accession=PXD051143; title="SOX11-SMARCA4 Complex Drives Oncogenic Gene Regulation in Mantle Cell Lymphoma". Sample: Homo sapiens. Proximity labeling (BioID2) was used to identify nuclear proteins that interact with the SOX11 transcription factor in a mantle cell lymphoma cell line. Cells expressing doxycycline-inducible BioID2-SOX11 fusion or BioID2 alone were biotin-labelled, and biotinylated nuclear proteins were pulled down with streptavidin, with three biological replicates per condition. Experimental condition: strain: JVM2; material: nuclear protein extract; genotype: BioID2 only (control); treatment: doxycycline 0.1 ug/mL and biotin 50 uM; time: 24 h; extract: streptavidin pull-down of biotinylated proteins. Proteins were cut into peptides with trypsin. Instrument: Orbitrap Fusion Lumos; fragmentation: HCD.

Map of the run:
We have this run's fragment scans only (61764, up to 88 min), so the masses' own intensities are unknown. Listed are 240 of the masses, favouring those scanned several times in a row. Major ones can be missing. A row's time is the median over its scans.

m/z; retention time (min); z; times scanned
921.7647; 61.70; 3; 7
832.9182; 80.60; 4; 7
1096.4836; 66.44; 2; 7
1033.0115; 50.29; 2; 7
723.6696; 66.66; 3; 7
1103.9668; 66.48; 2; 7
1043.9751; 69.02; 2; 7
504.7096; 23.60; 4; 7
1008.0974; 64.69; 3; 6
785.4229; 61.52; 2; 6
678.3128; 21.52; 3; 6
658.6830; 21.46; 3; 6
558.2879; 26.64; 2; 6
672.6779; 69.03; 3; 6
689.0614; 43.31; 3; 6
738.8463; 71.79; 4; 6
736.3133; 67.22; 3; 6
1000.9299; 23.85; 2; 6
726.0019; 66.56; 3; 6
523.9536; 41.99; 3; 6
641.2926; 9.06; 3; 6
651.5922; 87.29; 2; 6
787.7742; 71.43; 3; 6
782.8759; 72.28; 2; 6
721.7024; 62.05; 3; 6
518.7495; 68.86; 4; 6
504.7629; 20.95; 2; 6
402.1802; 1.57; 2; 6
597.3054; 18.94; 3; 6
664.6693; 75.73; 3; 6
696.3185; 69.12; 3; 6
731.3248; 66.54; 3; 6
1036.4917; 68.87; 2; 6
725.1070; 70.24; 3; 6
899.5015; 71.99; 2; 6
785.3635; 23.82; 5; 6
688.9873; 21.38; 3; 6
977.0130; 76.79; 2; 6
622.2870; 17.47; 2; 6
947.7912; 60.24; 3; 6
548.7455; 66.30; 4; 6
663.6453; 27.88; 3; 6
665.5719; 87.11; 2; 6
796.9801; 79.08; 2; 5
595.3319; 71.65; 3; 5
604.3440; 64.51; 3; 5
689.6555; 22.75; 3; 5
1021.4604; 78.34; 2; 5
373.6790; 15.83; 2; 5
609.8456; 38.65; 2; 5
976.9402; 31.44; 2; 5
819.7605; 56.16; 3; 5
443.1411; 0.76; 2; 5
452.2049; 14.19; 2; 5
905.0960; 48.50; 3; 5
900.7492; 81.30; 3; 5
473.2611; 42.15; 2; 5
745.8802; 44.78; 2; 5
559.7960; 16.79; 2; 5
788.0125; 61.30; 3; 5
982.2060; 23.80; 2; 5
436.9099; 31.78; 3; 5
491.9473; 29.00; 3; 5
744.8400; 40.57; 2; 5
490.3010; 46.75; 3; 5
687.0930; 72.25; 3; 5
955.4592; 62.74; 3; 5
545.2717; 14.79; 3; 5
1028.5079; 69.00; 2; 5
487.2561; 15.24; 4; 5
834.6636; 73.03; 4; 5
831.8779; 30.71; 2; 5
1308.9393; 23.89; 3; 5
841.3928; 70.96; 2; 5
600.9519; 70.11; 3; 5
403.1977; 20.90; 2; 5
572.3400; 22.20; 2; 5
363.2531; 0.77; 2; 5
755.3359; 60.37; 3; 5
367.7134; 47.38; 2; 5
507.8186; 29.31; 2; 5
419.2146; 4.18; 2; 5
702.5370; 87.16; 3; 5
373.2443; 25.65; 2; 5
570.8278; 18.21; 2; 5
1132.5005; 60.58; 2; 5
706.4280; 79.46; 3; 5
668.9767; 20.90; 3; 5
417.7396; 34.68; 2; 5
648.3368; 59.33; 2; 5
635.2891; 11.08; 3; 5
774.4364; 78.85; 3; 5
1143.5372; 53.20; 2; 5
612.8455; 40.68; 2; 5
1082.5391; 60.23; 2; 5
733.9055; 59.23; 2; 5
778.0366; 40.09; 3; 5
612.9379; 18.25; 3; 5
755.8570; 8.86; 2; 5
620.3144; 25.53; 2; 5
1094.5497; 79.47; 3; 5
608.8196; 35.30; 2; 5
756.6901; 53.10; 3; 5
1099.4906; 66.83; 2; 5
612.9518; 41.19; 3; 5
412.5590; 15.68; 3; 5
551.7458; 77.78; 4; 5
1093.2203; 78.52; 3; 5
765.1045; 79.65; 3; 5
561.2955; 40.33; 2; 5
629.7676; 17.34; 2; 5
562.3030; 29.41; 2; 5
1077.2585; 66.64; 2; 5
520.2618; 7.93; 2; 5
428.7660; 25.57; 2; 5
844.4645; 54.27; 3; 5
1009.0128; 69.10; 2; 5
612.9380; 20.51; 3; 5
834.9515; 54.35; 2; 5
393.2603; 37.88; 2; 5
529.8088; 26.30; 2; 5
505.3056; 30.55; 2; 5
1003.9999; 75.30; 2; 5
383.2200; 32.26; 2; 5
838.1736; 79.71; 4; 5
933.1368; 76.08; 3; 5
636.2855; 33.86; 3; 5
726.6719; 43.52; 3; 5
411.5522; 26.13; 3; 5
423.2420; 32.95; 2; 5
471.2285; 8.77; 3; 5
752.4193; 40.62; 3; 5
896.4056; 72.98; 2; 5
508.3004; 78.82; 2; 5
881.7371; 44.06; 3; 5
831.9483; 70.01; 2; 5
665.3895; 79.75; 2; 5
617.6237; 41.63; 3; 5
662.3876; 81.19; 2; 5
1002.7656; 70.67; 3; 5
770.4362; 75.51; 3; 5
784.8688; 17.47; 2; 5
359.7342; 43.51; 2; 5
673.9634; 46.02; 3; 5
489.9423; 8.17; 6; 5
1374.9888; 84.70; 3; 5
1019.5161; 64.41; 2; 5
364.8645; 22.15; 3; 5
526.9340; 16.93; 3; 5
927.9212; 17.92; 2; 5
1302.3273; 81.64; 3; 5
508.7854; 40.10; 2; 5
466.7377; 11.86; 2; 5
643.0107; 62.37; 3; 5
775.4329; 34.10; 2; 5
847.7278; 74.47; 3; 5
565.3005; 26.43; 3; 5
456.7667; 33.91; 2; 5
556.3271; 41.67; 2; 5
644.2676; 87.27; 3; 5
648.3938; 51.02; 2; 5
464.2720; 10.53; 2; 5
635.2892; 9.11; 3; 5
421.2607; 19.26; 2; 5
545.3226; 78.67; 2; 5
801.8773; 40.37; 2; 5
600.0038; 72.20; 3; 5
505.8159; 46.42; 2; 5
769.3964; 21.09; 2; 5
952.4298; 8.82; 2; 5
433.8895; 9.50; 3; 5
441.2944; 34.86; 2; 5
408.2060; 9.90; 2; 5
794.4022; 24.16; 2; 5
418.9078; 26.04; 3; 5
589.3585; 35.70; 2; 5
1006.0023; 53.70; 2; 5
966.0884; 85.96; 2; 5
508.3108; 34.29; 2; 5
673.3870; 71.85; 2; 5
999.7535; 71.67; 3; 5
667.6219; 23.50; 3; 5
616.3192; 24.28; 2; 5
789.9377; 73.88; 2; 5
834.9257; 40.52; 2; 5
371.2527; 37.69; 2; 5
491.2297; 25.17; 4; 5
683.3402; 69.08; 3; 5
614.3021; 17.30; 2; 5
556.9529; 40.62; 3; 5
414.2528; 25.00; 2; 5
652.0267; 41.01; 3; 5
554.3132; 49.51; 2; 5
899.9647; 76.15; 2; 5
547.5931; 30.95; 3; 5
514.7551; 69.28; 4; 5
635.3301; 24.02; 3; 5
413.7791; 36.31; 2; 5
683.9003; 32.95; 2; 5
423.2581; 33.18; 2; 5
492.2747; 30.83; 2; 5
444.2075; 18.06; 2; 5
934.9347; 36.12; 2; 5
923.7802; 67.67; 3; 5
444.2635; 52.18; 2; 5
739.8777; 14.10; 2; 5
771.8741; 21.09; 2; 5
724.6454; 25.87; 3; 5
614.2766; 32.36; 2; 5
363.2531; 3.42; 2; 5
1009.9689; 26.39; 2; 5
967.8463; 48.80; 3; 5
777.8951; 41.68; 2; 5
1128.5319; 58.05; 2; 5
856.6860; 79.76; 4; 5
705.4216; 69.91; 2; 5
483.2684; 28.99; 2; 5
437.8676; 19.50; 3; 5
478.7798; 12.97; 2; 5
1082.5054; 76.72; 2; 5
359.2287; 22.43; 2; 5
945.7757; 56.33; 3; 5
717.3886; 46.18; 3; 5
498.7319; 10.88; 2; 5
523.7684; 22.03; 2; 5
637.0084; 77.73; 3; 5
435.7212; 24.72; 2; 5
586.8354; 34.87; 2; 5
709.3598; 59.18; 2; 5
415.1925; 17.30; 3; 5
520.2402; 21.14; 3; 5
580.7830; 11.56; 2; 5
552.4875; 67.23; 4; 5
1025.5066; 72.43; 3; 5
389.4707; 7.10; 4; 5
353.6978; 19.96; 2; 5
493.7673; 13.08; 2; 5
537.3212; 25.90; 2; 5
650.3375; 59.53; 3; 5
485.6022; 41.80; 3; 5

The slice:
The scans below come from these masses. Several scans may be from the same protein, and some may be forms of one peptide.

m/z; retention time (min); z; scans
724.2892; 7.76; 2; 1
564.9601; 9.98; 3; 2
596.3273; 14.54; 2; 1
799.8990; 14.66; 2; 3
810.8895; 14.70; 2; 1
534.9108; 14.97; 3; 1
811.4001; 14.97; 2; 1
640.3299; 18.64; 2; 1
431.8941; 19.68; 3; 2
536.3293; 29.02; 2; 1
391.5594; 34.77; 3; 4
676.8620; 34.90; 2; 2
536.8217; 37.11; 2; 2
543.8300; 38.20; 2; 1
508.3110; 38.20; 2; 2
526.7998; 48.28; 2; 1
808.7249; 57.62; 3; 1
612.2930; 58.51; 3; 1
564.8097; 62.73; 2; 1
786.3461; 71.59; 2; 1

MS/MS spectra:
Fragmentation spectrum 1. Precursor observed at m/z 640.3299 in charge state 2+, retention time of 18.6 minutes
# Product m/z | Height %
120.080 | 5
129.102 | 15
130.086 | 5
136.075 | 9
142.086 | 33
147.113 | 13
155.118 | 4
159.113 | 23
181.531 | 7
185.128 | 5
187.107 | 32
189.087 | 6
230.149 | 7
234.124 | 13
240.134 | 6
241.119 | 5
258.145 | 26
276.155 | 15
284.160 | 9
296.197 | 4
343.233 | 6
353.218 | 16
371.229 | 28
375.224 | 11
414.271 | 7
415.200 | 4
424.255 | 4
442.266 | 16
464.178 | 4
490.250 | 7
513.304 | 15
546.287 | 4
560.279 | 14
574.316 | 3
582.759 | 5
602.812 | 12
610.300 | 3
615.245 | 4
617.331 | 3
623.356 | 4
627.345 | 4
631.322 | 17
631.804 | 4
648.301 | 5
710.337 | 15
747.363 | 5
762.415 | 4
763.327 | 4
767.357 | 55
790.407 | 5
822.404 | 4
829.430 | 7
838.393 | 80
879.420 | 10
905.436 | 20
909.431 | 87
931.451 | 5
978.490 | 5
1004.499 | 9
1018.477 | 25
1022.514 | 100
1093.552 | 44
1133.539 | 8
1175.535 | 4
Best match: K[Carboxymethyl]ALAAGGYDVEK (moderate, 75%); or none of these (very weak, 25%)
From: Histone H1.5 (H1-5, P16401), if the peptide is right
Annotated peaks:
129.10  y1-H2O
130.09  y1-NH3
136.08  immonium Y
147.11  y1
159.11  a1
185.13  int. AL
230.15  a2
240.13  b2-H2O
241.12  b2-NH3
258.15  b2
276.16  y2
343.23  a3
353.22  b3-H2O
371.23  b3
375.22  y3
414.27  a4
424.26  b4-H2O
442.27  b4
490.25  y4
513.30  b5
627.35  b7
631.32  prec-H2O^2
710.34  y6
762.42  a8
767.36  y7
790.41  b8
838.39  y8
905.44  b9
909.43  y9
1004.50  b10
1022.51  y10
1093.55  y11
1133.54  b11

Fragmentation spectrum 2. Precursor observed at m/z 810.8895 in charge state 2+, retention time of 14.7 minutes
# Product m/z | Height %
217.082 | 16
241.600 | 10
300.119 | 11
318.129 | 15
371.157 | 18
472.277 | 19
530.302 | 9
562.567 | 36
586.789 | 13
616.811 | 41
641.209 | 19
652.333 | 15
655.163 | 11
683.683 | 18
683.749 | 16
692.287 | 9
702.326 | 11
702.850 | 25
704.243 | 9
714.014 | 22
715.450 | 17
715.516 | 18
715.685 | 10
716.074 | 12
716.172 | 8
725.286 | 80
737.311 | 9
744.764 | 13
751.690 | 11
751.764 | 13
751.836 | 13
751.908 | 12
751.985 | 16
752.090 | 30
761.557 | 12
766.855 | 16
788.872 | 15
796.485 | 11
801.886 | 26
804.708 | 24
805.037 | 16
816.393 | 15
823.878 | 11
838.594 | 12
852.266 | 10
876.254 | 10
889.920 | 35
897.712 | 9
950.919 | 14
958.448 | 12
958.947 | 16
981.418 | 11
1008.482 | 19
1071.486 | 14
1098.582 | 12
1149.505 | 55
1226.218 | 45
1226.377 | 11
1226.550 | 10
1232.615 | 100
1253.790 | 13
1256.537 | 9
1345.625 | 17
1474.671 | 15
Best match: SETAPAETATPAPVEK plus a sodium ion in place of a proton (+21.982 Da), site not determined (weak, 40%); or none of these (weak, 60%)
From: Histone H1.5 (H1-5, P16401), if the peptide is right
Annotated peaks:
217.08  b2
300.12  b3-H2O
318.13  b3
371.16  b4-H2O
472.28  y4
616.81  y12^2
652.33  y13^2
702.85  y14^2
801.89  prec-H2O^2
981.42  b10
1149.51  b12
1232.62  y12
1345.63  b14
1474.67  b15

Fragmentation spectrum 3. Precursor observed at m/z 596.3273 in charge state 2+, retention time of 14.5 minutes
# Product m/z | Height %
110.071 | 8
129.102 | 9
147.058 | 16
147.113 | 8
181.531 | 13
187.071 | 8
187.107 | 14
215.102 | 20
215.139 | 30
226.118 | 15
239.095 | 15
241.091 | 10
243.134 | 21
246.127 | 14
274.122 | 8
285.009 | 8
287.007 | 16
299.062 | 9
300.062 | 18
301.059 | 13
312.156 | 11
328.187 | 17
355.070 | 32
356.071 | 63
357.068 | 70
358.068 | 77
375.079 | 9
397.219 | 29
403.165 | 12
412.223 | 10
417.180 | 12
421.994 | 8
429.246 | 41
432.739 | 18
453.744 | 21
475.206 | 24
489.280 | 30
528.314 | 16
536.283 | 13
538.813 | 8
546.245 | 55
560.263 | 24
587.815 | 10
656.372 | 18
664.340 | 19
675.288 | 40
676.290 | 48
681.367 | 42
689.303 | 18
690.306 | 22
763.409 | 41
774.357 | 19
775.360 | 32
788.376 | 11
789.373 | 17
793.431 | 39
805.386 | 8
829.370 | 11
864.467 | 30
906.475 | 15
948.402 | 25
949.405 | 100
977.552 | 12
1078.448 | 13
Best match: DVLAHQVPNAK (very strong, 99%)
From: Ribosome biogenesis protein NOP53 (NOP53, Q9NZM5)
Annotated peaks:
110.07  immonium H
129.10  y1-H2O
147.11  y1
187.11  a2
215.10  b2
328.19  b3
397.22  y7^2
412.22  y4-NH3
429.25  y4
432.74  y8^2
489.28  y9^2
528.31  y5
536.28  b5
538.81  y10^2
587.82  prec-NH3^2
656.37  y6
664.34  b6
763.41  b7
793.43  y7
864.47  y8
977.55  y9

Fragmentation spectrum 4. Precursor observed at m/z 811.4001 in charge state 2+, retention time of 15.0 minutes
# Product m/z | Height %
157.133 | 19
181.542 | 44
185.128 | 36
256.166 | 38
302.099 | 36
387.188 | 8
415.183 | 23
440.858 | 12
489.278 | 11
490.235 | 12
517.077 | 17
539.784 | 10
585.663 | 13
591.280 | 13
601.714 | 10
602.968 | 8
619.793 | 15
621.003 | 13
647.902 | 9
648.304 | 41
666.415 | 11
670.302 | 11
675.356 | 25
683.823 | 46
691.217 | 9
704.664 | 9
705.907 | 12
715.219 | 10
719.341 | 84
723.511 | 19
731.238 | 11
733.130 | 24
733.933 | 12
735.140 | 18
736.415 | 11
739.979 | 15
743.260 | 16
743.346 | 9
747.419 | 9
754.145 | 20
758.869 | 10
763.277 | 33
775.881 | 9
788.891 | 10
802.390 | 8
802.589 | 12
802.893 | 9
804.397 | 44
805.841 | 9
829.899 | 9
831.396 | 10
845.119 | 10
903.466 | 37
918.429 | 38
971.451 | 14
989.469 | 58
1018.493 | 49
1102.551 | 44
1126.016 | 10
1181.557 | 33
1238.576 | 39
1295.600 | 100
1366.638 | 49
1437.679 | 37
Best match: ALAAGGYDVEK[Carbamidomethyl]NNSR (moderate, 75%); or none of these (very weak, 25%)
From: Histone H1.5 (H1-5, P16401), if the peptide is right
Annotated peaks:
157.13  a2
185.13  b2
256.17  b3
490.24  y4
591.28  y9^2
619.79  y10^2
648.30  y11^2
675.36  y5
683.82  y12^2
719.34  b8
775.88  y14^2
802.39  prec-H2O^2
802.89  prec-NH3^2
804.40  y6
903.47  y7
1018.49  y8
1181.56  y9
1238.58  y10
1295.60  y11
1366.64  y12
1437.68  y13

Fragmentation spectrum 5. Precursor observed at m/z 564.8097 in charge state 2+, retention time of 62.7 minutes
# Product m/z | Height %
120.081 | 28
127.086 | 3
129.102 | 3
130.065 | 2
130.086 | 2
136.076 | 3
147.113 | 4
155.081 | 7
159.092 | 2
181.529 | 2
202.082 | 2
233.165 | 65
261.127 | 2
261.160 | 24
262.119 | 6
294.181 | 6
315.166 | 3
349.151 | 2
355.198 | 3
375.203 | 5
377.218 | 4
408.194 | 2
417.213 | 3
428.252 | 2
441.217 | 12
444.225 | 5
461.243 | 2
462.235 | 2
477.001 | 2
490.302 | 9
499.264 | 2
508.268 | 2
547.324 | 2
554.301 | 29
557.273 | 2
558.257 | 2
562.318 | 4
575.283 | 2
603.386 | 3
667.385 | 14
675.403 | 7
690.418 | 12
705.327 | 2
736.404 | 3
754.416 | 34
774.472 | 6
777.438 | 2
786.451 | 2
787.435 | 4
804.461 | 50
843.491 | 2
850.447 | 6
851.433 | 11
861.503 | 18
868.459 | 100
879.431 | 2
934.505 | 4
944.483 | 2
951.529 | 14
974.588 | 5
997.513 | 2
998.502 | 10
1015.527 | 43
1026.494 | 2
Best match: IFNSILM[Oxidation]FK (very strong, 99%)
From: Lethal(3)malignant brain tumor-like protein 3 (L3MBTL3, Q96JM7)
Annotated peaks:
120.08  immonium F
129.10  y1-H2O
130.09  y1-NH3
147.11  y1
202.08  int. NS
233.17  a2
261.13  int. LM[Oxidation]
261.16  b2
262.12  int. FN
294.18  y2
315.17  int. NSI
349.15  int. FNS
375.20  b3
377.22  y3-CH4SO
408.19  int. LM[Oxidation]F
428.25  int. NSIL
441.22  y3
444.23  b4-H2O
461.24  int. SILM[Oxidation]
462.24  b4
490.30  y4-CH4SO
499.26  y8-H2O^2
508.27  y8^2
554.30  y4
603.39  y5-CH4SO
667.39  y5
690.42  y6-CH4SO
736.40  y6-H2O
754.42  y6
804.46  y7-CH4SO
850.45  y7-H2O
851.43  y7-NH3
868.46  y7
951.53  y8-CH4SO
997.51  y8-H2O
998.50  y8-NH3
1015.53  y8

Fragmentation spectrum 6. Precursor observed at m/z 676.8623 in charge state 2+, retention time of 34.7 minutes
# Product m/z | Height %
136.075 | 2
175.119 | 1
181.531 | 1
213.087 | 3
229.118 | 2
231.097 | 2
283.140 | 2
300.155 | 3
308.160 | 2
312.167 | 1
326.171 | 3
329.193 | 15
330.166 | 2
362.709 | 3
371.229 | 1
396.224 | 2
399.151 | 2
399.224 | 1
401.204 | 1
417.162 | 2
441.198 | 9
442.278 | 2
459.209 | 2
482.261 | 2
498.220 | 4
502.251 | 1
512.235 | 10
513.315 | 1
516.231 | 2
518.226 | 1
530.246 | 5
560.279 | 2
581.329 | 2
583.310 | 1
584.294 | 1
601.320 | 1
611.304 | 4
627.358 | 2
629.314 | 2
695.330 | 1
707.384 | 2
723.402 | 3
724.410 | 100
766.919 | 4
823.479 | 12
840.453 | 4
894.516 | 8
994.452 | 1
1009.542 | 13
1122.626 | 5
Best match: ETIDAVPNAIPGR (very strong, 99%)
From: BUB3-interacting and GLEBS motif-containing protein ZNF207 (ZNF207, O43670)
Annotated peaks:
175.12  y1
213.09  b2-H2O
229.12  int. ID
231.10  b2
283.14  int. PNA
300.16  int. IDA
312.17  y3-NH3
326.17  b3-H2O
329.19  y3
330.17  int. TID
362.71  y7^2
396.22  int. PNAI
399.22  int. IDAV
401.20  int. TIDA
441.20  b4-H2O
442.28  y4
459.21  b4
502.25  a5
512.24  b5-H2O
513.32  y5
530.25  b5
601.32  a6
611.30  b6-H2O
627.36  y6
629.31  b6
707.38  y7-NH3
724.41  y7
823.48  y8
894.52  y9
1009.54  y10
1122.63  y11

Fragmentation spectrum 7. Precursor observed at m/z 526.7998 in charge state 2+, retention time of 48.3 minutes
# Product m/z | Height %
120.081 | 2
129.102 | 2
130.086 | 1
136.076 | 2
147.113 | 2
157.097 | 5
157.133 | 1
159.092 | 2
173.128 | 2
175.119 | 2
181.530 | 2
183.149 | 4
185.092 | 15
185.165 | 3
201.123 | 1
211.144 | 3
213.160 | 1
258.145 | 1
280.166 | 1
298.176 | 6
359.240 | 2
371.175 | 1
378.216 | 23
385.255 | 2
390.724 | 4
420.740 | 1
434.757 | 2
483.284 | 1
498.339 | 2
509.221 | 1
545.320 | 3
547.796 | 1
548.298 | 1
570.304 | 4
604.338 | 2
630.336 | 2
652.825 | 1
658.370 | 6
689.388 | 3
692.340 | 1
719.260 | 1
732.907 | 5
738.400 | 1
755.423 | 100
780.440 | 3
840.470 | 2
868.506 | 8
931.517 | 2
Best match: SPIPC[Carbamidomethyl]LPLR (very strong, 99%)
From: Lethal(3)malignant brain tumor-like protein 3 (L3MBTL3, Q96JM7)
Annotated peaks:
157.10  a2
175.12  y1
183.15  int. PI-CO
185.09  b2
211.14  int. PI
280.17  b3-H2O
298.18  b3
371.18  int. IPC[Carbamidomethyl]
378.22  y6^2
385.26  y3
434.76  y7^2
483.28  y8^2
498.34  y4
658.37  y5
738.40  y6-NH3
755.42  y6
868.51  y7

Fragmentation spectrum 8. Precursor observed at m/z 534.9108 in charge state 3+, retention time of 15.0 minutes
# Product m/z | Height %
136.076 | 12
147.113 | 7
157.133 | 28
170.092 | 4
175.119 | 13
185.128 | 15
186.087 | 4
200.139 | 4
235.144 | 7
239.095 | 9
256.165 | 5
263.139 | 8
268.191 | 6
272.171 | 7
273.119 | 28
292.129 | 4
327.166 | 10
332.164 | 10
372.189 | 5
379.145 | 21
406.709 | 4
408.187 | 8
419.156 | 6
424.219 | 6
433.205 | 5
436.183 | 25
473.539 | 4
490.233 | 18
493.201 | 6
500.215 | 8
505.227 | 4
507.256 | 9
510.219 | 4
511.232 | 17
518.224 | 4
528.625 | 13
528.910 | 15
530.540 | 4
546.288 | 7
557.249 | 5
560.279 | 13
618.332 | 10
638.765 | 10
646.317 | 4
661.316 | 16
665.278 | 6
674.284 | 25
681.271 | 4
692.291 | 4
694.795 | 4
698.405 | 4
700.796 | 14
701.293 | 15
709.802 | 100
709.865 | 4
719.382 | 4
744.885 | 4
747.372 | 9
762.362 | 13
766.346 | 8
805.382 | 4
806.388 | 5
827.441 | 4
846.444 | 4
Best match: ALAAGGYDVEKNNSR, carrying a calcium ion in place of two protons (+37.947 Da) at an undetermined site (strong, 90%)
From: Histone H1.5 (H1-5, P16401)
Annotated peaks:
136.08  immonium Y
157.13  a2
175.12  y1
185.13  b2
186.09  int. AGG
256.17  b3
372.19  int. EKN
473.54  y13^3
490.23  y4
500.22  y8^2
511.23  y14^3
528.91  prec-H2O^3
557.25  b11^2
618.33  y5
638.77  y11^2
665.28  y12-H2O^2
674.28  y12^2
700.80  y13-H2O^2
701.29  y13-NH3^2
709.80  y13^2
747.37  y6
766.35  y14^2
846.44  y7

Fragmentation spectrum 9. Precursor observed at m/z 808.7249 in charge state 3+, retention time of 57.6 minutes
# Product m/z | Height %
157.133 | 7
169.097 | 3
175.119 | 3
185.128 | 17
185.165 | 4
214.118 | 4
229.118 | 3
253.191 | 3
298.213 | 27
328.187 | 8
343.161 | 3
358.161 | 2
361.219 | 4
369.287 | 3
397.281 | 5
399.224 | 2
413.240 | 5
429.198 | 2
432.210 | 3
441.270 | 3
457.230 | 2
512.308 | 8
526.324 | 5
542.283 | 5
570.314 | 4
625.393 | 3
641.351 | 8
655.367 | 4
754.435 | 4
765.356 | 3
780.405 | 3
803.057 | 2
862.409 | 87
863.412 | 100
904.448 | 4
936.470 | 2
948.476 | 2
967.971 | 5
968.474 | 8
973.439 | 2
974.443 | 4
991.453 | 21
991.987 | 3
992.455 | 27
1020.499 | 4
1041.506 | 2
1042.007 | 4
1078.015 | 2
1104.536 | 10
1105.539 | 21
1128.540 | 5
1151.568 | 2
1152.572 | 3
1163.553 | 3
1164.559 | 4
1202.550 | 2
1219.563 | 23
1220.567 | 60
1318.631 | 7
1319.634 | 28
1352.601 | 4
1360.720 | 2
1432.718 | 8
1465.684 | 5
Best match: VNEFGALEVITDENEM[Oxidation]ENVKK (strong, 90%)
From: Lethal(3)malignant brain tumor-like protein 3 (L3MBTL3, Q96JM7)
Annotated peaks:
214.12  b2
343.16  b3
967.97  y17^2
968.47  y17^2 M+1
1041.51  y18^2
1042.01  y18^2 M+1
1352.60  y11
1465.68  y12
Another precursor seems to contribute: AILVDLEPGTMDSVR, 2+, precursor 808.42. Ions: y1 175.12, b2 185.13, b3 298.21, y3 361.22, b4 397.28, b5 512.31, b6 625.39, b7 754.44, y7 765.36, y8 862.41, y9 991.45, y10 1104.54, y11 1219.56, y12 1318.63

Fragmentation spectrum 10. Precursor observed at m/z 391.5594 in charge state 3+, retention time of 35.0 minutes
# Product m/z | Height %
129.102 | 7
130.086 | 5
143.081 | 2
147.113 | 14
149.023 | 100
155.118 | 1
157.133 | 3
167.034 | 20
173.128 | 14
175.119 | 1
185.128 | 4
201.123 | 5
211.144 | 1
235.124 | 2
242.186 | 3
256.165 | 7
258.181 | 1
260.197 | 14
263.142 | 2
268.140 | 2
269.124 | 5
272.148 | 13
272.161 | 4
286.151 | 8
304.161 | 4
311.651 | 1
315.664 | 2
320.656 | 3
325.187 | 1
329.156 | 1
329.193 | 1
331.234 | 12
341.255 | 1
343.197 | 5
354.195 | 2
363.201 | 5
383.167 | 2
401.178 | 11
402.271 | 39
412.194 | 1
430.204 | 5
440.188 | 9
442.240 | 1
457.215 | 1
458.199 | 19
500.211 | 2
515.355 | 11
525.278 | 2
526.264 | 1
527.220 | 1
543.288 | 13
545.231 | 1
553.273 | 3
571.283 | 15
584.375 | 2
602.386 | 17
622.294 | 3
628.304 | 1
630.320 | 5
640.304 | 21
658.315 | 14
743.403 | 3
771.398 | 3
Best match: ERN[Deamidated]GLSLAALK (very strong, 99%)
From: Histone H1.5 (H1-5, P16401)
Annotated peaks:
129.10  y1-H2O
130.09  y1-NH3
143.08  int. AA
147.11  y1
157.13  int. LA-CO
173.13  int. LS-CO
185.13  int. LA
201.12  int. LS
242.19  y2-H2O
256.17  int. LAA
258.18  y5^2
260.20  y2
268.14  b2-H2O
269.12  b2-NH3
272.16  int. SLA
286.15  b2
320.66  b6-H2O^2
329.16  int. RN[Deamidated]G
331.23  y3
343.20  int. SLAA
383.17  b3-H2O
401.18  b3
402.27  y4
430.20  a4
440.19  b4-H2O
442.24  int. RN[Deamidated]GL
458.20  b4
515.36  y5
543.29  a5
553.27  b5-H2O
571.28  b5
584.38  y6-H2O
602.39  y6
630.32  a6
640.30  b6-H2O
658.32  b6
743.40  a7
771.40  b7

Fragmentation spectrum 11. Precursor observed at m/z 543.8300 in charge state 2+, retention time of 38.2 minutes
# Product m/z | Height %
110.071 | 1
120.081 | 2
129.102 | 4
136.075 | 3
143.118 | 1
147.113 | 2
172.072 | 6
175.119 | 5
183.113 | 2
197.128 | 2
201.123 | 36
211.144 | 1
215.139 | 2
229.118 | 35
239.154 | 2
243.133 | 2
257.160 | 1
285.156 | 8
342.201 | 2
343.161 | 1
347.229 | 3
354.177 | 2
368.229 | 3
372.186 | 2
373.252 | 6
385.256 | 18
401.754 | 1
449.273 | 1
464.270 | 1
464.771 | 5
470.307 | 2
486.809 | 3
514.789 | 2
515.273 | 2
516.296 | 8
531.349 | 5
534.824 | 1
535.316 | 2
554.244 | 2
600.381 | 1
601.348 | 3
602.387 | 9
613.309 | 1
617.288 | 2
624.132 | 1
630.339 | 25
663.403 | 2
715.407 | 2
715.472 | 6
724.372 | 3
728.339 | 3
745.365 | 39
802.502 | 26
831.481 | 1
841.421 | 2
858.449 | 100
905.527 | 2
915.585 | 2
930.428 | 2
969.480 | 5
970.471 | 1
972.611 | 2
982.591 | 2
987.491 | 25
Best match: NGLSLAALK[Lactyl]K (moderate, 75%); or none of these (very weak, 25%)
From: Histone H1.5 (H1-5, P16401), if the peptide is right
Annotated peaks:
129.10  y1-H2O
147.11  y1
172.07  b2
257.16  a3
285.16  b3
347.23  y2
354.18  b4-H2O
372.19  b4
401.75  y7^2
486.81  y9^2
531.35  y4
534.82  prec-H2O^2
535.32  prec-NH3^2
602.39  y5
715.47  y6
802.50  y7
915.59  y8
972.61  y9

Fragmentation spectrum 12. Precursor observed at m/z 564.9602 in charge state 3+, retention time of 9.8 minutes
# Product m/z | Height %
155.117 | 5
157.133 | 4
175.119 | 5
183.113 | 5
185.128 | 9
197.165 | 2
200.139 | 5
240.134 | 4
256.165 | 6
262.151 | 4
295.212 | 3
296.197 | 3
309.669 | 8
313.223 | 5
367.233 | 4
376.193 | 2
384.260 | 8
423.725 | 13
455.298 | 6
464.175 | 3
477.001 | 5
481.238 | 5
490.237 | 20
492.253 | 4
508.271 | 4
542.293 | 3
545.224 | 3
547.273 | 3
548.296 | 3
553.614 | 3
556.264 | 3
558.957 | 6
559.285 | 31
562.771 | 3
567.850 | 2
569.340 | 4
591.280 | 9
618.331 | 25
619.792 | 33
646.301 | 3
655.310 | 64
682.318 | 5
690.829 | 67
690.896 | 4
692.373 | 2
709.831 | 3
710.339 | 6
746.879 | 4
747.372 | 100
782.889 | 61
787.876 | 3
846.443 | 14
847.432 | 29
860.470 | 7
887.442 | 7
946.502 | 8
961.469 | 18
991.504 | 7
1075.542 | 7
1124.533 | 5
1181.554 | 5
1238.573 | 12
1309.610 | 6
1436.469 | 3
Against scan 8, this peptide measures about 90.15 Da heavier. Recurring here: that scan's y1, y4, y5, y6 and y7.
Best match: KALAAGGYDVEKNNSR (very strong, 99%)
From: Histone H1.5 (H1-5, P16401)
Annotated peaks:
157.13  int. AL-CO
175.12  y1
183.11  b2-NH3
185.13  int. AL
200.14  b2
256.17  int. ALA
262.15  y2
295.21  b3-H2O
296.20  b3-NH3
309.67  y5^2
313.22  b3
367.23  b4-NH3
376.19  y3
384.26  b4
423.73  y7^2
455.30  b5
481.24  y8^2
490.24  y4
558.96  prec-H2O^3
559.29  prec-NH3^3
562.77  y9^2
569.34  b7
591.28  y10^2
618.33  y5
619.79  y11^2
646.30  y12-H2O^2
655.31  y12^2
682.32  y13-NH3^2
690.83  y13^2
747.37  y6
782.89  y15^2
846.44  y7
847.43  b9
946.50  b10
961.47  y8
1075.54  b11
1124.53  y9
1181.55  y10
1238.57  y11
1309.61  y12

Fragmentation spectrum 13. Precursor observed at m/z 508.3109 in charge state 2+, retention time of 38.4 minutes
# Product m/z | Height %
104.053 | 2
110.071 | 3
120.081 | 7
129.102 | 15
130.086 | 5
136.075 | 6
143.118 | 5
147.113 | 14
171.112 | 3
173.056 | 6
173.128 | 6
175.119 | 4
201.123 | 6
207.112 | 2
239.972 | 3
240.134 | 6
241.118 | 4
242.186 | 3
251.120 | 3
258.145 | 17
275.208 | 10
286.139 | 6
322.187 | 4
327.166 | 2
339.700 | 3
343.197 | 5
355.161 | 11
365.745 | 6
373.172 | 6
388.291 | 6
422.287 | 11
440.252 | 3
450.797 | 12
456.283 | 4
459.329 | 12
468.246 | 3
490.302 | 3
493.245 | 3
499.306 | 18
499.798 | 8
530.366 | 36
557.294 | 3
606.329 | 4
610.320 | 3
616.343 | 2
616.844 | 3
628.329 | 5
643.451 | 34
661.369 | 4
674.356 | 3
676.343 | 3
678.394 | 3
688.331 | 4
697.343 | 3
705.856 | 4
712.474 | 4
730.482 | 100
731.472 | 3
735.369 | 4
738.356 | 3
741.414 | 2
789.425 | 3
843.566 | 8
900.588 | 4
Best match: N[Deamidated]GLSLAALKK (very strong, 99%)
From: Histone H1.5 (H1-5, P16401)
Annotated peaks:
129.10  y1-H2O
130.09  y1-NH3
143.12  int. GL-CO
147.11  y1
171.11  int. GL
173.06  b2
173.13  int. LS-CO
201.12  int. LS
242.19  int. LK
258.15  a3
275.21  y2
286.14  b3
343.20  int. SLAA
355.16  b4-H2O
365.75  y7^2
373.17  b4
388.29  y3
422.29  y8^2
450.80  y9^2
459.33  y4
468.25  b5-H2O
499.31  prec-H2O^2
499.80  prec-NH3^2
530.37  y5
557.29  b6
610.32  b7-H2O
628.33  b7
643.45  y6
712.47  y7-H2O
730.48  y7
741.41  b8
843.57  y8
900.59  y9

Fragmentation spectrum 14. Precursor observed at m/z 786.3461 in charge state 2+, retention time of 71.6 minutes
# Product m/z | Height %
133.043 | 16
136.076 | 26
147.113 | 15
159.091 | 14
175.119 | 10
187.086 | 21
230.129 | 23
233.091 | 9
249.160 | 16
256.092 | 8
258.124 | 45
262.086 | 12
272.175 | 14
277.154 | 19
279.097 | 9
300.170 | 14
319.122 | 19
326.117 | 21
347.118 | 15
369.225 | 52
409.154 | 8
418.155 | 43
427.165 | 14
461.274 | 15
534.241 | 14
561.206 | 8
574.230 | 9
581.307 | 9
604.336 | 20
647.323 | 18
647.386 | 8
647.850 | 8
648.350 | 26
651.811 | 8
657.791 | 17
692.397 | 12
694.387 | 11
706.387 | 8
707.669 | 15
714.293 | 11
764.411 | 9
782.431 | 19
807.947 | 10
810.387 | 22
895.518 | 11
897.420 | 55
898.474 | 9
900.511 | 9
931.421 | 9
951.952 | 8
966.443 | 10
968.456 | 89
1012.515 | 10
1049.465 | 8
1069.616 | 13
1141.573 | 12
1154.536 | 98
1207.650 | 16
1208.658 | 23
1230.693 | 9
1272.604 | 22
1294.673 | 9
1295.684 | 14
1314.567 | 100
Best match: AWC[Carbamidomethyl]WASYLEEEK (very strong, 99%)
From: Lethal(3)malignant brain tumor-like protein 3 (L3MBTL3, Q96JM7)
Annotated peaks:
133.04  immonium C(cam)
136.08  immonium Y
147.11  y1
159.09  immonium W
230.13  a2
249.16  int. YL-CO
258.12  b2
277.15  int. YL
319.12  int. WC[Carbamidomethyl]-CO
347.12  int. WC[Carbamidomethyl]
418.16  b3
534.24  y4
647.32  y5
657.79  y10^2
810.39  y6
897.42  y7
968.46  y8
1154.54  y9
1314.57  y10

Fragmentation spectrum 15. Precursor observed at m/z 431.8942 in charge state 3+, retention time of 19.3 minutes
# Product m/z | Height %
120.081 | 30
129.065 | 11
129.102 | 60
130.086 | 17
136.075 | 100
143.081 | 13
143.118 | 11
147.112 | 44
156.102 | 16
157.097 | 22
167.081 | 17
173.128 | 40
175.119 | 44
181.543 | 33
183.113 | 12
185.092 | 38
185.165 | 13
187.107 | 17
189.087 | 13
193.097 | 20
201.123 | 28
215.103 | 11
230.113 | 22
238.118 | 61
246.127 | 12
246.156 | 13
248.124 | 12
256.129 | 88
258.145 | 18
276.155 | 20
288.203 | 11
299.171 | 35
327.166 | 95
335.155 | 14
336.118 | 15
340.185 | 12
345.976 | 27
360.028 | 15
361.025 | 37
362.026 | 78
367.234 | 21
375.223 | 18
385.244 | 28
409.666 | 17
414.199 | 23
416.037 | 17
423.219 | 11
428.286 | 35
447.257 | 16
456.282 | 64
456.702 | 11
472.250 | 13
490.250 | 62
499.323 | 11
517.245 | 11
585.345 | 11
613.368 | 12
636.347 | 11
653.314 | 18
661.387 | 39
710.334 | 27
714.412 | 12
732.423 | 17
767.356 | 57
Best match: K[Lactyl]ALAAGGYDVEK (moderate, 75%); or none of these (very weak, 25%)
From: Histone H1.5 (H1-5, P16401), if the peptide is right
Annotated peaks:
129.10  y1-H2O
130.09  y1-NH3
136.08  immonium Y
147.11  y1
173.13  a1
258.15  y2-H2O
276.16  y2
336.12  int. GYD
367.23  b3-H2O
375.22  y3
385.24  b3
428.29  a4
456.28  b4
490.25  y4
653.31  y5
710.33  y6
767.36  y7

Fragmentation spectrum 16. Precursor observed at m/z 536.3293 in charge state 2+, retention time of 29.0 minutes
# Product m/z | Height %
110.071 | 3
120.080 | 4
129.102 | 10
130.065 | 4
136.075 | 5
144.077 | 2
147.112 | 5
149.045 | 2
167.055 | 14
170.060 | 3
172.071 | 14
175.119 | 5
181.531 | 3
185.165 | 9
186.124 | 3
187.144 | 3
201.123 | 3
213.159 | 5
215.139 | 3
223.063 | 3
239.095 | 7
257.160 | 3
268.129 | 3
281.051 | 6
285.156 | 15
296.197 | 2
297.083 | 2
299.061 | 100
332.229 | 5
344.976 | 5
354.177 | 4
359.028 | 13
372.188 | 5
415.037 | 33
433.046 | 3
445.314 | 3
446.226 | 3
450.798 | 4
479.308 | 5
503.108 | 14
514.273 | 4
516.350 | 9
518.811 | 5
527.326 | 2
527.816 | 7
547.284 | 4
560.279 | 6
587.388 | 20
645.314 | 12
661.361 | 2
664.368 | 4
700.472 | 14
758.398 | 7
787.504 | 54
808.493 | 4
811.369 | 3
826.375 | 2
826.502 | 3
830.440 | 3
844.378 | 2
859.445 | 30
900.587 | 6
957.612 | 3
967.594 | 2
Best match: NGLSLAALK[Carbamidomethyl]K (strong, 90%)
From: Histone H1.5 (H1-5, P16401)
Annotated peaks:
129.10  y1-H2O
144.08  a2
147.11  y1
172.07  b2
257.16  a3
268.13  b3-NH3
285.16  b3
332.23  y2
354.18  b4-H2O
372.19  b4
445.31  y3
450.80  y8^2
479.31  y9^2
516.35  y4
527.33  prec-H2O^2
527.82  prec-NH3^2
587.39  y5
700.47  y6
787.50  y7
900.59  y8
957.61  y9

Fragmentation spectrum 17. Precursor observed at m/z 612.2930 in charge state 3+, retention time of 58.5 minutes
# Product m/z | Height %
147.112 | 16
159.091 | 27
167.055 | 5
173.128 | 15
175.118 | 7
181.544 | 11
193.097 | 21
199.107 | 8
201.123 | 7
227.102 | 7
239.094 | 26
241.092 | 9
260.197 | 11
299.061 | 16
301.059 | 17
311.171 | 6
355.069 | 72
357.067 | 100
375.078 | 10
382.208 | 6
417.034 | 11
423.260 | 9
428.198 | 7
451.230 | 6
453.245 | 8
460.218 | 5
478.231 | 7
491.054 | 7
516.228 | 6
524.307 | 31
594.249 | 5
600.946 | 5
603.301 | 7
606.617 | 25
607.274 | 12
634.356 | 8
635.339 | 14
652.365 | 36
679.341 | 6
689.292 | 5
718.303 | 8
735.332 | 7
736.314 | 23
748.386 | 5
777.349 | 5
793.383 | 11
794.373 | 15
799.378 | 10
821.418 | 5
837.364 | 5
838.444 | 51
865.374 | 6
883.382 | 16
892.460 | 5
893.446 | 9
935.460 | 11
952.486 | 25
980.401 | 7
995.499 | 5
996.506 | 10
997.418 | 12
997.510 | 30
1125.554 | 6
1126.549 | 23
Best match: GYKEEEFNWQTYLK (very strong, 99%)
From: Lethal(3)malignant brain tumor-like protein 3 (L3MBTL3, Q96JM7)
Annotated peaks:
147.11  y1
159.09  immonium W
193.10  a2
260.20  y2
423.26  y3
460.22  b4-H2O
478.23  b4
516.23  int. KEEE
524.31  y4
606.62  prec-NH3^3
607.27  b5
634.36  y5-H2O
635.34  y5-NH3
652.37  y5
718.30  b6-H2O
735.33  y11-NH3^2
736.31  b6
799.38  y12-NH3^2
821.42  y6-NH3
838.44  y6
865.37  b7-H2O
883.38  b7
935.46  y7-NH3
952.49  y7
980.40  b8-NH3
997.42  b8

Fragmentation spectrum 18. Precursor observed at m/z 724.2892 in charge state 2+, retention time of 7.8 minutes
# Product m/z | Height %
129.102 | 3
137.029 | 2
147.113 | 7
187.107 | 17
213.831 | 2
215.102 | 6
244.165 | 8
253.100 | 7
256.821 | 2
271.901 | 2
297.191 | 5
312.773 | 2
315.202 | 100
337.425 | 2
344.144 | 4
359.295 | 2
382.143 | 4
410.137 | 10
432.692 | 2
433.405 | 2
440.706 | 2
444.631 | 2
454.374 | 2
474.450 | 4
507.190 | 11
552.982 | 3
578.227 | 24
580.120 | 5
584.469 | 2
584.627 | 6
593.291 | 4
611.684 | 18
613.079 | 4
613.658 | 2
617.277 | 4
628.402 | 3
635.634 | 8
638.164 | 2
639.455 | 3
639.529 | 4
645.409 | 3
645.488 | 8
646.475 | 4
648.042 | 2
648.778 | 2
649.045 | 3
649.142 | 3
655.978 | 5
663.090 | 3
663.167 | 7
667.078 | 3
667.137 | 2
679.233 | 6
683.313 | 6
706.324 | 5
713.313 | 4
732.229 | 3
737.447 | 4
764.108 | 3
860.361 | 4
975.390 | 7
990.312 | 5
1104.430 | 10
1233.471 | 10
Best match: DVEEDNEEEDPK (very strong, 99%)
From: Lethal(3)malignant brain tumor-like protein 3 (L3MBTL3, Q96JM7)
Annotated peaks:
129.10  y1-H2O
147.11  y1
187.11  a2
215.10  b2
244.17  y2
344.14  b3
617.28  y5
860.36  y7
975.39  y8
1104.43  y9
1233.47  y10

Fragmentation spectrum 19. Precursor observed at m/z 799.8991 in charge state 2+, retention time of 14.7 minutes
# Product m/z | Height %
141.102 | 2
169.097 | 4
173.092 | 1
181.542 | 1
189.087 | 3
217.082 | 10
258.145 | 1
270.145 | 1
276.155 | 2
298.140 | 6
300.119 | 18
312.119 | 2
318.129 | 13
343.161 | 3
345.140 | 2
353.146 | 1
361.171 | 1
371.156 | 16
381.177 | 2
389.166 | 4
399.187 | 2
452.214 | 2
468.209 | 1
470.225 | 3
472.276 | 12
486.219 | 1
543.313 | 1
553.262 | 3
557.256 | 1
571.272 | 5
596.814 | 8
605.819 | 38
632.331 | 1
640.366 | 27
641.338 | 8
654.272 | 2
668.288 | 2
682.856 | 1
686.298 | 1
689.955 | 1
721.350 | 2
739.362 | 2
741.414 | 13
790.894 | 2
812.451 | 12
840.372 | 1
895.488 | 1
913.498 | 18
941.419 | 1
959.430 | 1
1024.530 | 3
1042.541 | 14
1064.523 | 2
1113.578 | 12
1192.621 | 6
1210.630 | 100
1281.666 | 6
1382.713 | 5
Best match: SETAPAETATPAPVEK (very strong, 99%)
From: Histone H1.5 (H1-5, P16401)
Annotated peaks:
141.10  int. AP-CO
169.10  int. AP
173.09  int. TA
189.09  a2
217.08  b2
258.15  y2-H2O
270.15  int. TAP
276.16  y2
298.14  int. PAE
300.12  b3-H2O
318.13  b3
361.17  a4
371.16  b4-H2O
389.17  b4
399.19  int. ETAP
468.21  b5-H2O
470.23  int. PAETA
472.28  y4
486.22  b5
543.31  y5
557.26  b6
571.27  int. PAETAT
596.81  y12-H2O^2
605.82  y12^2
632.33  y13-H2O^2
640.37  y6
641.34  y13^2
668.29  b7-H2O
682.86  y14-H2O^2
686.30  b7
741.41  y7
790.89  prec-H2O^2
812.45  y8
840.37  b9-H2O
895.49  y9-H2O
913.50  y9
941.42  b10-H2O
959.43  b10
1024.53  y10-H2O
1042.54  y10
1113.58  y11
1192.62  y12-H2O
1210.63  y12
1281.67  y13
1382.71  y14

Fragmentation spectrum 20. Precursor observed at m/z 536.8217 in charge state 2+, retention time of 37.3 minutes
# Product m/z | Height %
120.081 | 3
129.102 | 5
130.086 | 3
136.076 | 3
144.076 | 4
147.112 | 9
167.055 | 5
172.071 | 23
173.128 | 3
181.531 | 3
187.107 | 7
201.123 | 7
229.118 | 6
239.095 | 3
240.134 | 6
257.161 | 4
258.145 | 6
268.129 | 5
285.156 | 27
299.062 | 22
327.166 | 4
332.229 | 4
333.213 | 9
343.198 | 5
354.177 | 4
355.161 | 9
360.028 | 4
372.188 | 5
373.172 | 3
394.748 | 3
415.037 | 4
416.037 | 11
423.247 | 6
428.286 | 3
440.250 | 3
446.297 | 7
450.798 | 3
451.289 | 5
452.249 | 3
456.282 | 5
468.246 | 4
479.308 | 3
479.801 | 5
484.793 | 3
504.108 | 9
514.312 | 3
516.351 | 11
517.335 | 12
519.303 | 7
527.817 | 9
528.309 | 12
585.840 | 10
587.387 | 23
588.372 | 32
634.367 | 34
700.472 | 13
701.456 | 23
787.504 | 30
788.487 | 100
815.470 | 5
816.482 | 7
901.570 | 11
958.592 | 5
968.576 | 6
Relative to scan 16, this peptide measures about 0.98 Da heavier. Recurring here: that scan's b2, b3, b4 and y1. Moved by the same mass: scan 16's y2 to 333.21, y3 to 446.30, y4 to 517.34, y5 to 588.37, y6 to 701.46.
Best match: NGLSLAALK[Carboxymethyl]K (moderate, 75%); or none of these (very weak, 25%)
From: Histone H1.5 (H1-5, P16401), if the peptide is right
Annotated peaks:
129.10  y1-H2O
130.09  y1-NH3
144.08  a2
147.11  y1
172.07  b2
173.13  int. LS-CO
201.12  int. LS
240.13  int. GLS-H2O
257.16  a3
258.15  int. GLS
268.13  b3-NH3
285.16  b3
333.21  y2
343.20  int. SLAA
354.18  b4-H2O
355.16  b4-NH3
372.19  b4
394.75  y7^2
428.29  y3-H2O
446.30  y3
451.29  y8^2
468.25  b5-NH3
479.80  y9^2
517.34  y4
527.82  prec-H2O^2
528.31  prec-NH3^2
588.37  y5
701.46  y6
788.49  y7
901.57  y8
958.59  y9

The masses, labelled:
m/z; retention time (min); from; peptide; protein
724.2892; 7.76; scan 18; DVEEDNEEEDPK; L3MBTL3
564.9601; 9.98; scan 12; KALAAGGYDVEKNNSR; H1-5
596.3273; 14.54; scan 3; DVLAHQVPNAK; NOP53
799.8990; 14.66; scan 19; SETAPAETATPAPVEK; H1-5
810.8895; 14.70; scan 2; SETAPAETATPAPVEK plus a sodium ion in place of a proton (+21.982 Da), site not determined (only a guess); H1-5, if the peptide is right
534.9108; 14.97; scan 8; ALAAGGYDVEKNNSR plus a calcium ion in place of two protons (+37.947 Da), site not determined; H1-5
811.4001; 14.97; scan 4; ALAAGGYDVEK[Carbamidomethyl]NNSR (uncertain); H1-5, if the peptide is right
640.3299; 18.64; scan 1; K[Carboxymethyl]ALAAGGYDVEK (uncertain); H1-5, if the peptide is right
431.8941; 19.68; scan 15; K[Lactyl]ALAAGGYDVEK (uncertain); H1-5, if the peptide is right
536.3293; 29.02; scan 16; NGLSLAALK[Carbamidomethyl]K; H1-5
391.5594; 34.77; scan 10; ERN[Deamidated]GLSLAALK; H1-5
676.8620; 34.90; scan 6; ETIDAVPNAIPGR; ZNF207
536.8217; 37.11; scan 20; NGLSLAALK[Carboxymethyl]K (uncertain); H1-5, if the peptide is right
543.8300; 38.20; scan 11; NGLSLAALK[Lactyl]K (uncertain); H1-5, if the peptide is right
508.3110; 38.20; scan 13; N[Deamidated]GLSLAALKK; H1-5
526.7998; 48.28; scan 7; SPIPC[Carbamidomethyl]LPLR; L3MBTL3
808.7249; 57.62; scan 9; VNEFGALEVITDENEM[Oxidation]ENVKK; L3MBTL3
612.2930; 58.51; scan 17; GYKEEEFNWQTYLK; L3MBTL3
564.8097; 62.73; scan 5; IFNSILM[Oxidation]FK; L3MBTL3
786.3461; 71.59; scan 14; AWC[Carbamidomethyl]WASYLEEEK; L3MBTL3

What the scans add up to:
- Scans 5, 7, 9, 14, 17 and 18: 6 peptides of Lethal(3)malignant brain tumor-like protein 3 (L3MBTL3, Q96JM7). These scans cover residues 37-57, 157-168, 231-242, 334-347, 678-686 and 762-770 of its 780 residues.
- Scans 8, 10, 12, 13, 16 and 19: 5 peptides of Histone H1.5 (H1-5, P16401). These scans cover residues 2-17 and 56-82 of its 226 residues. Scans 1, 2, 4, 11, 15 and 20 may belong here too.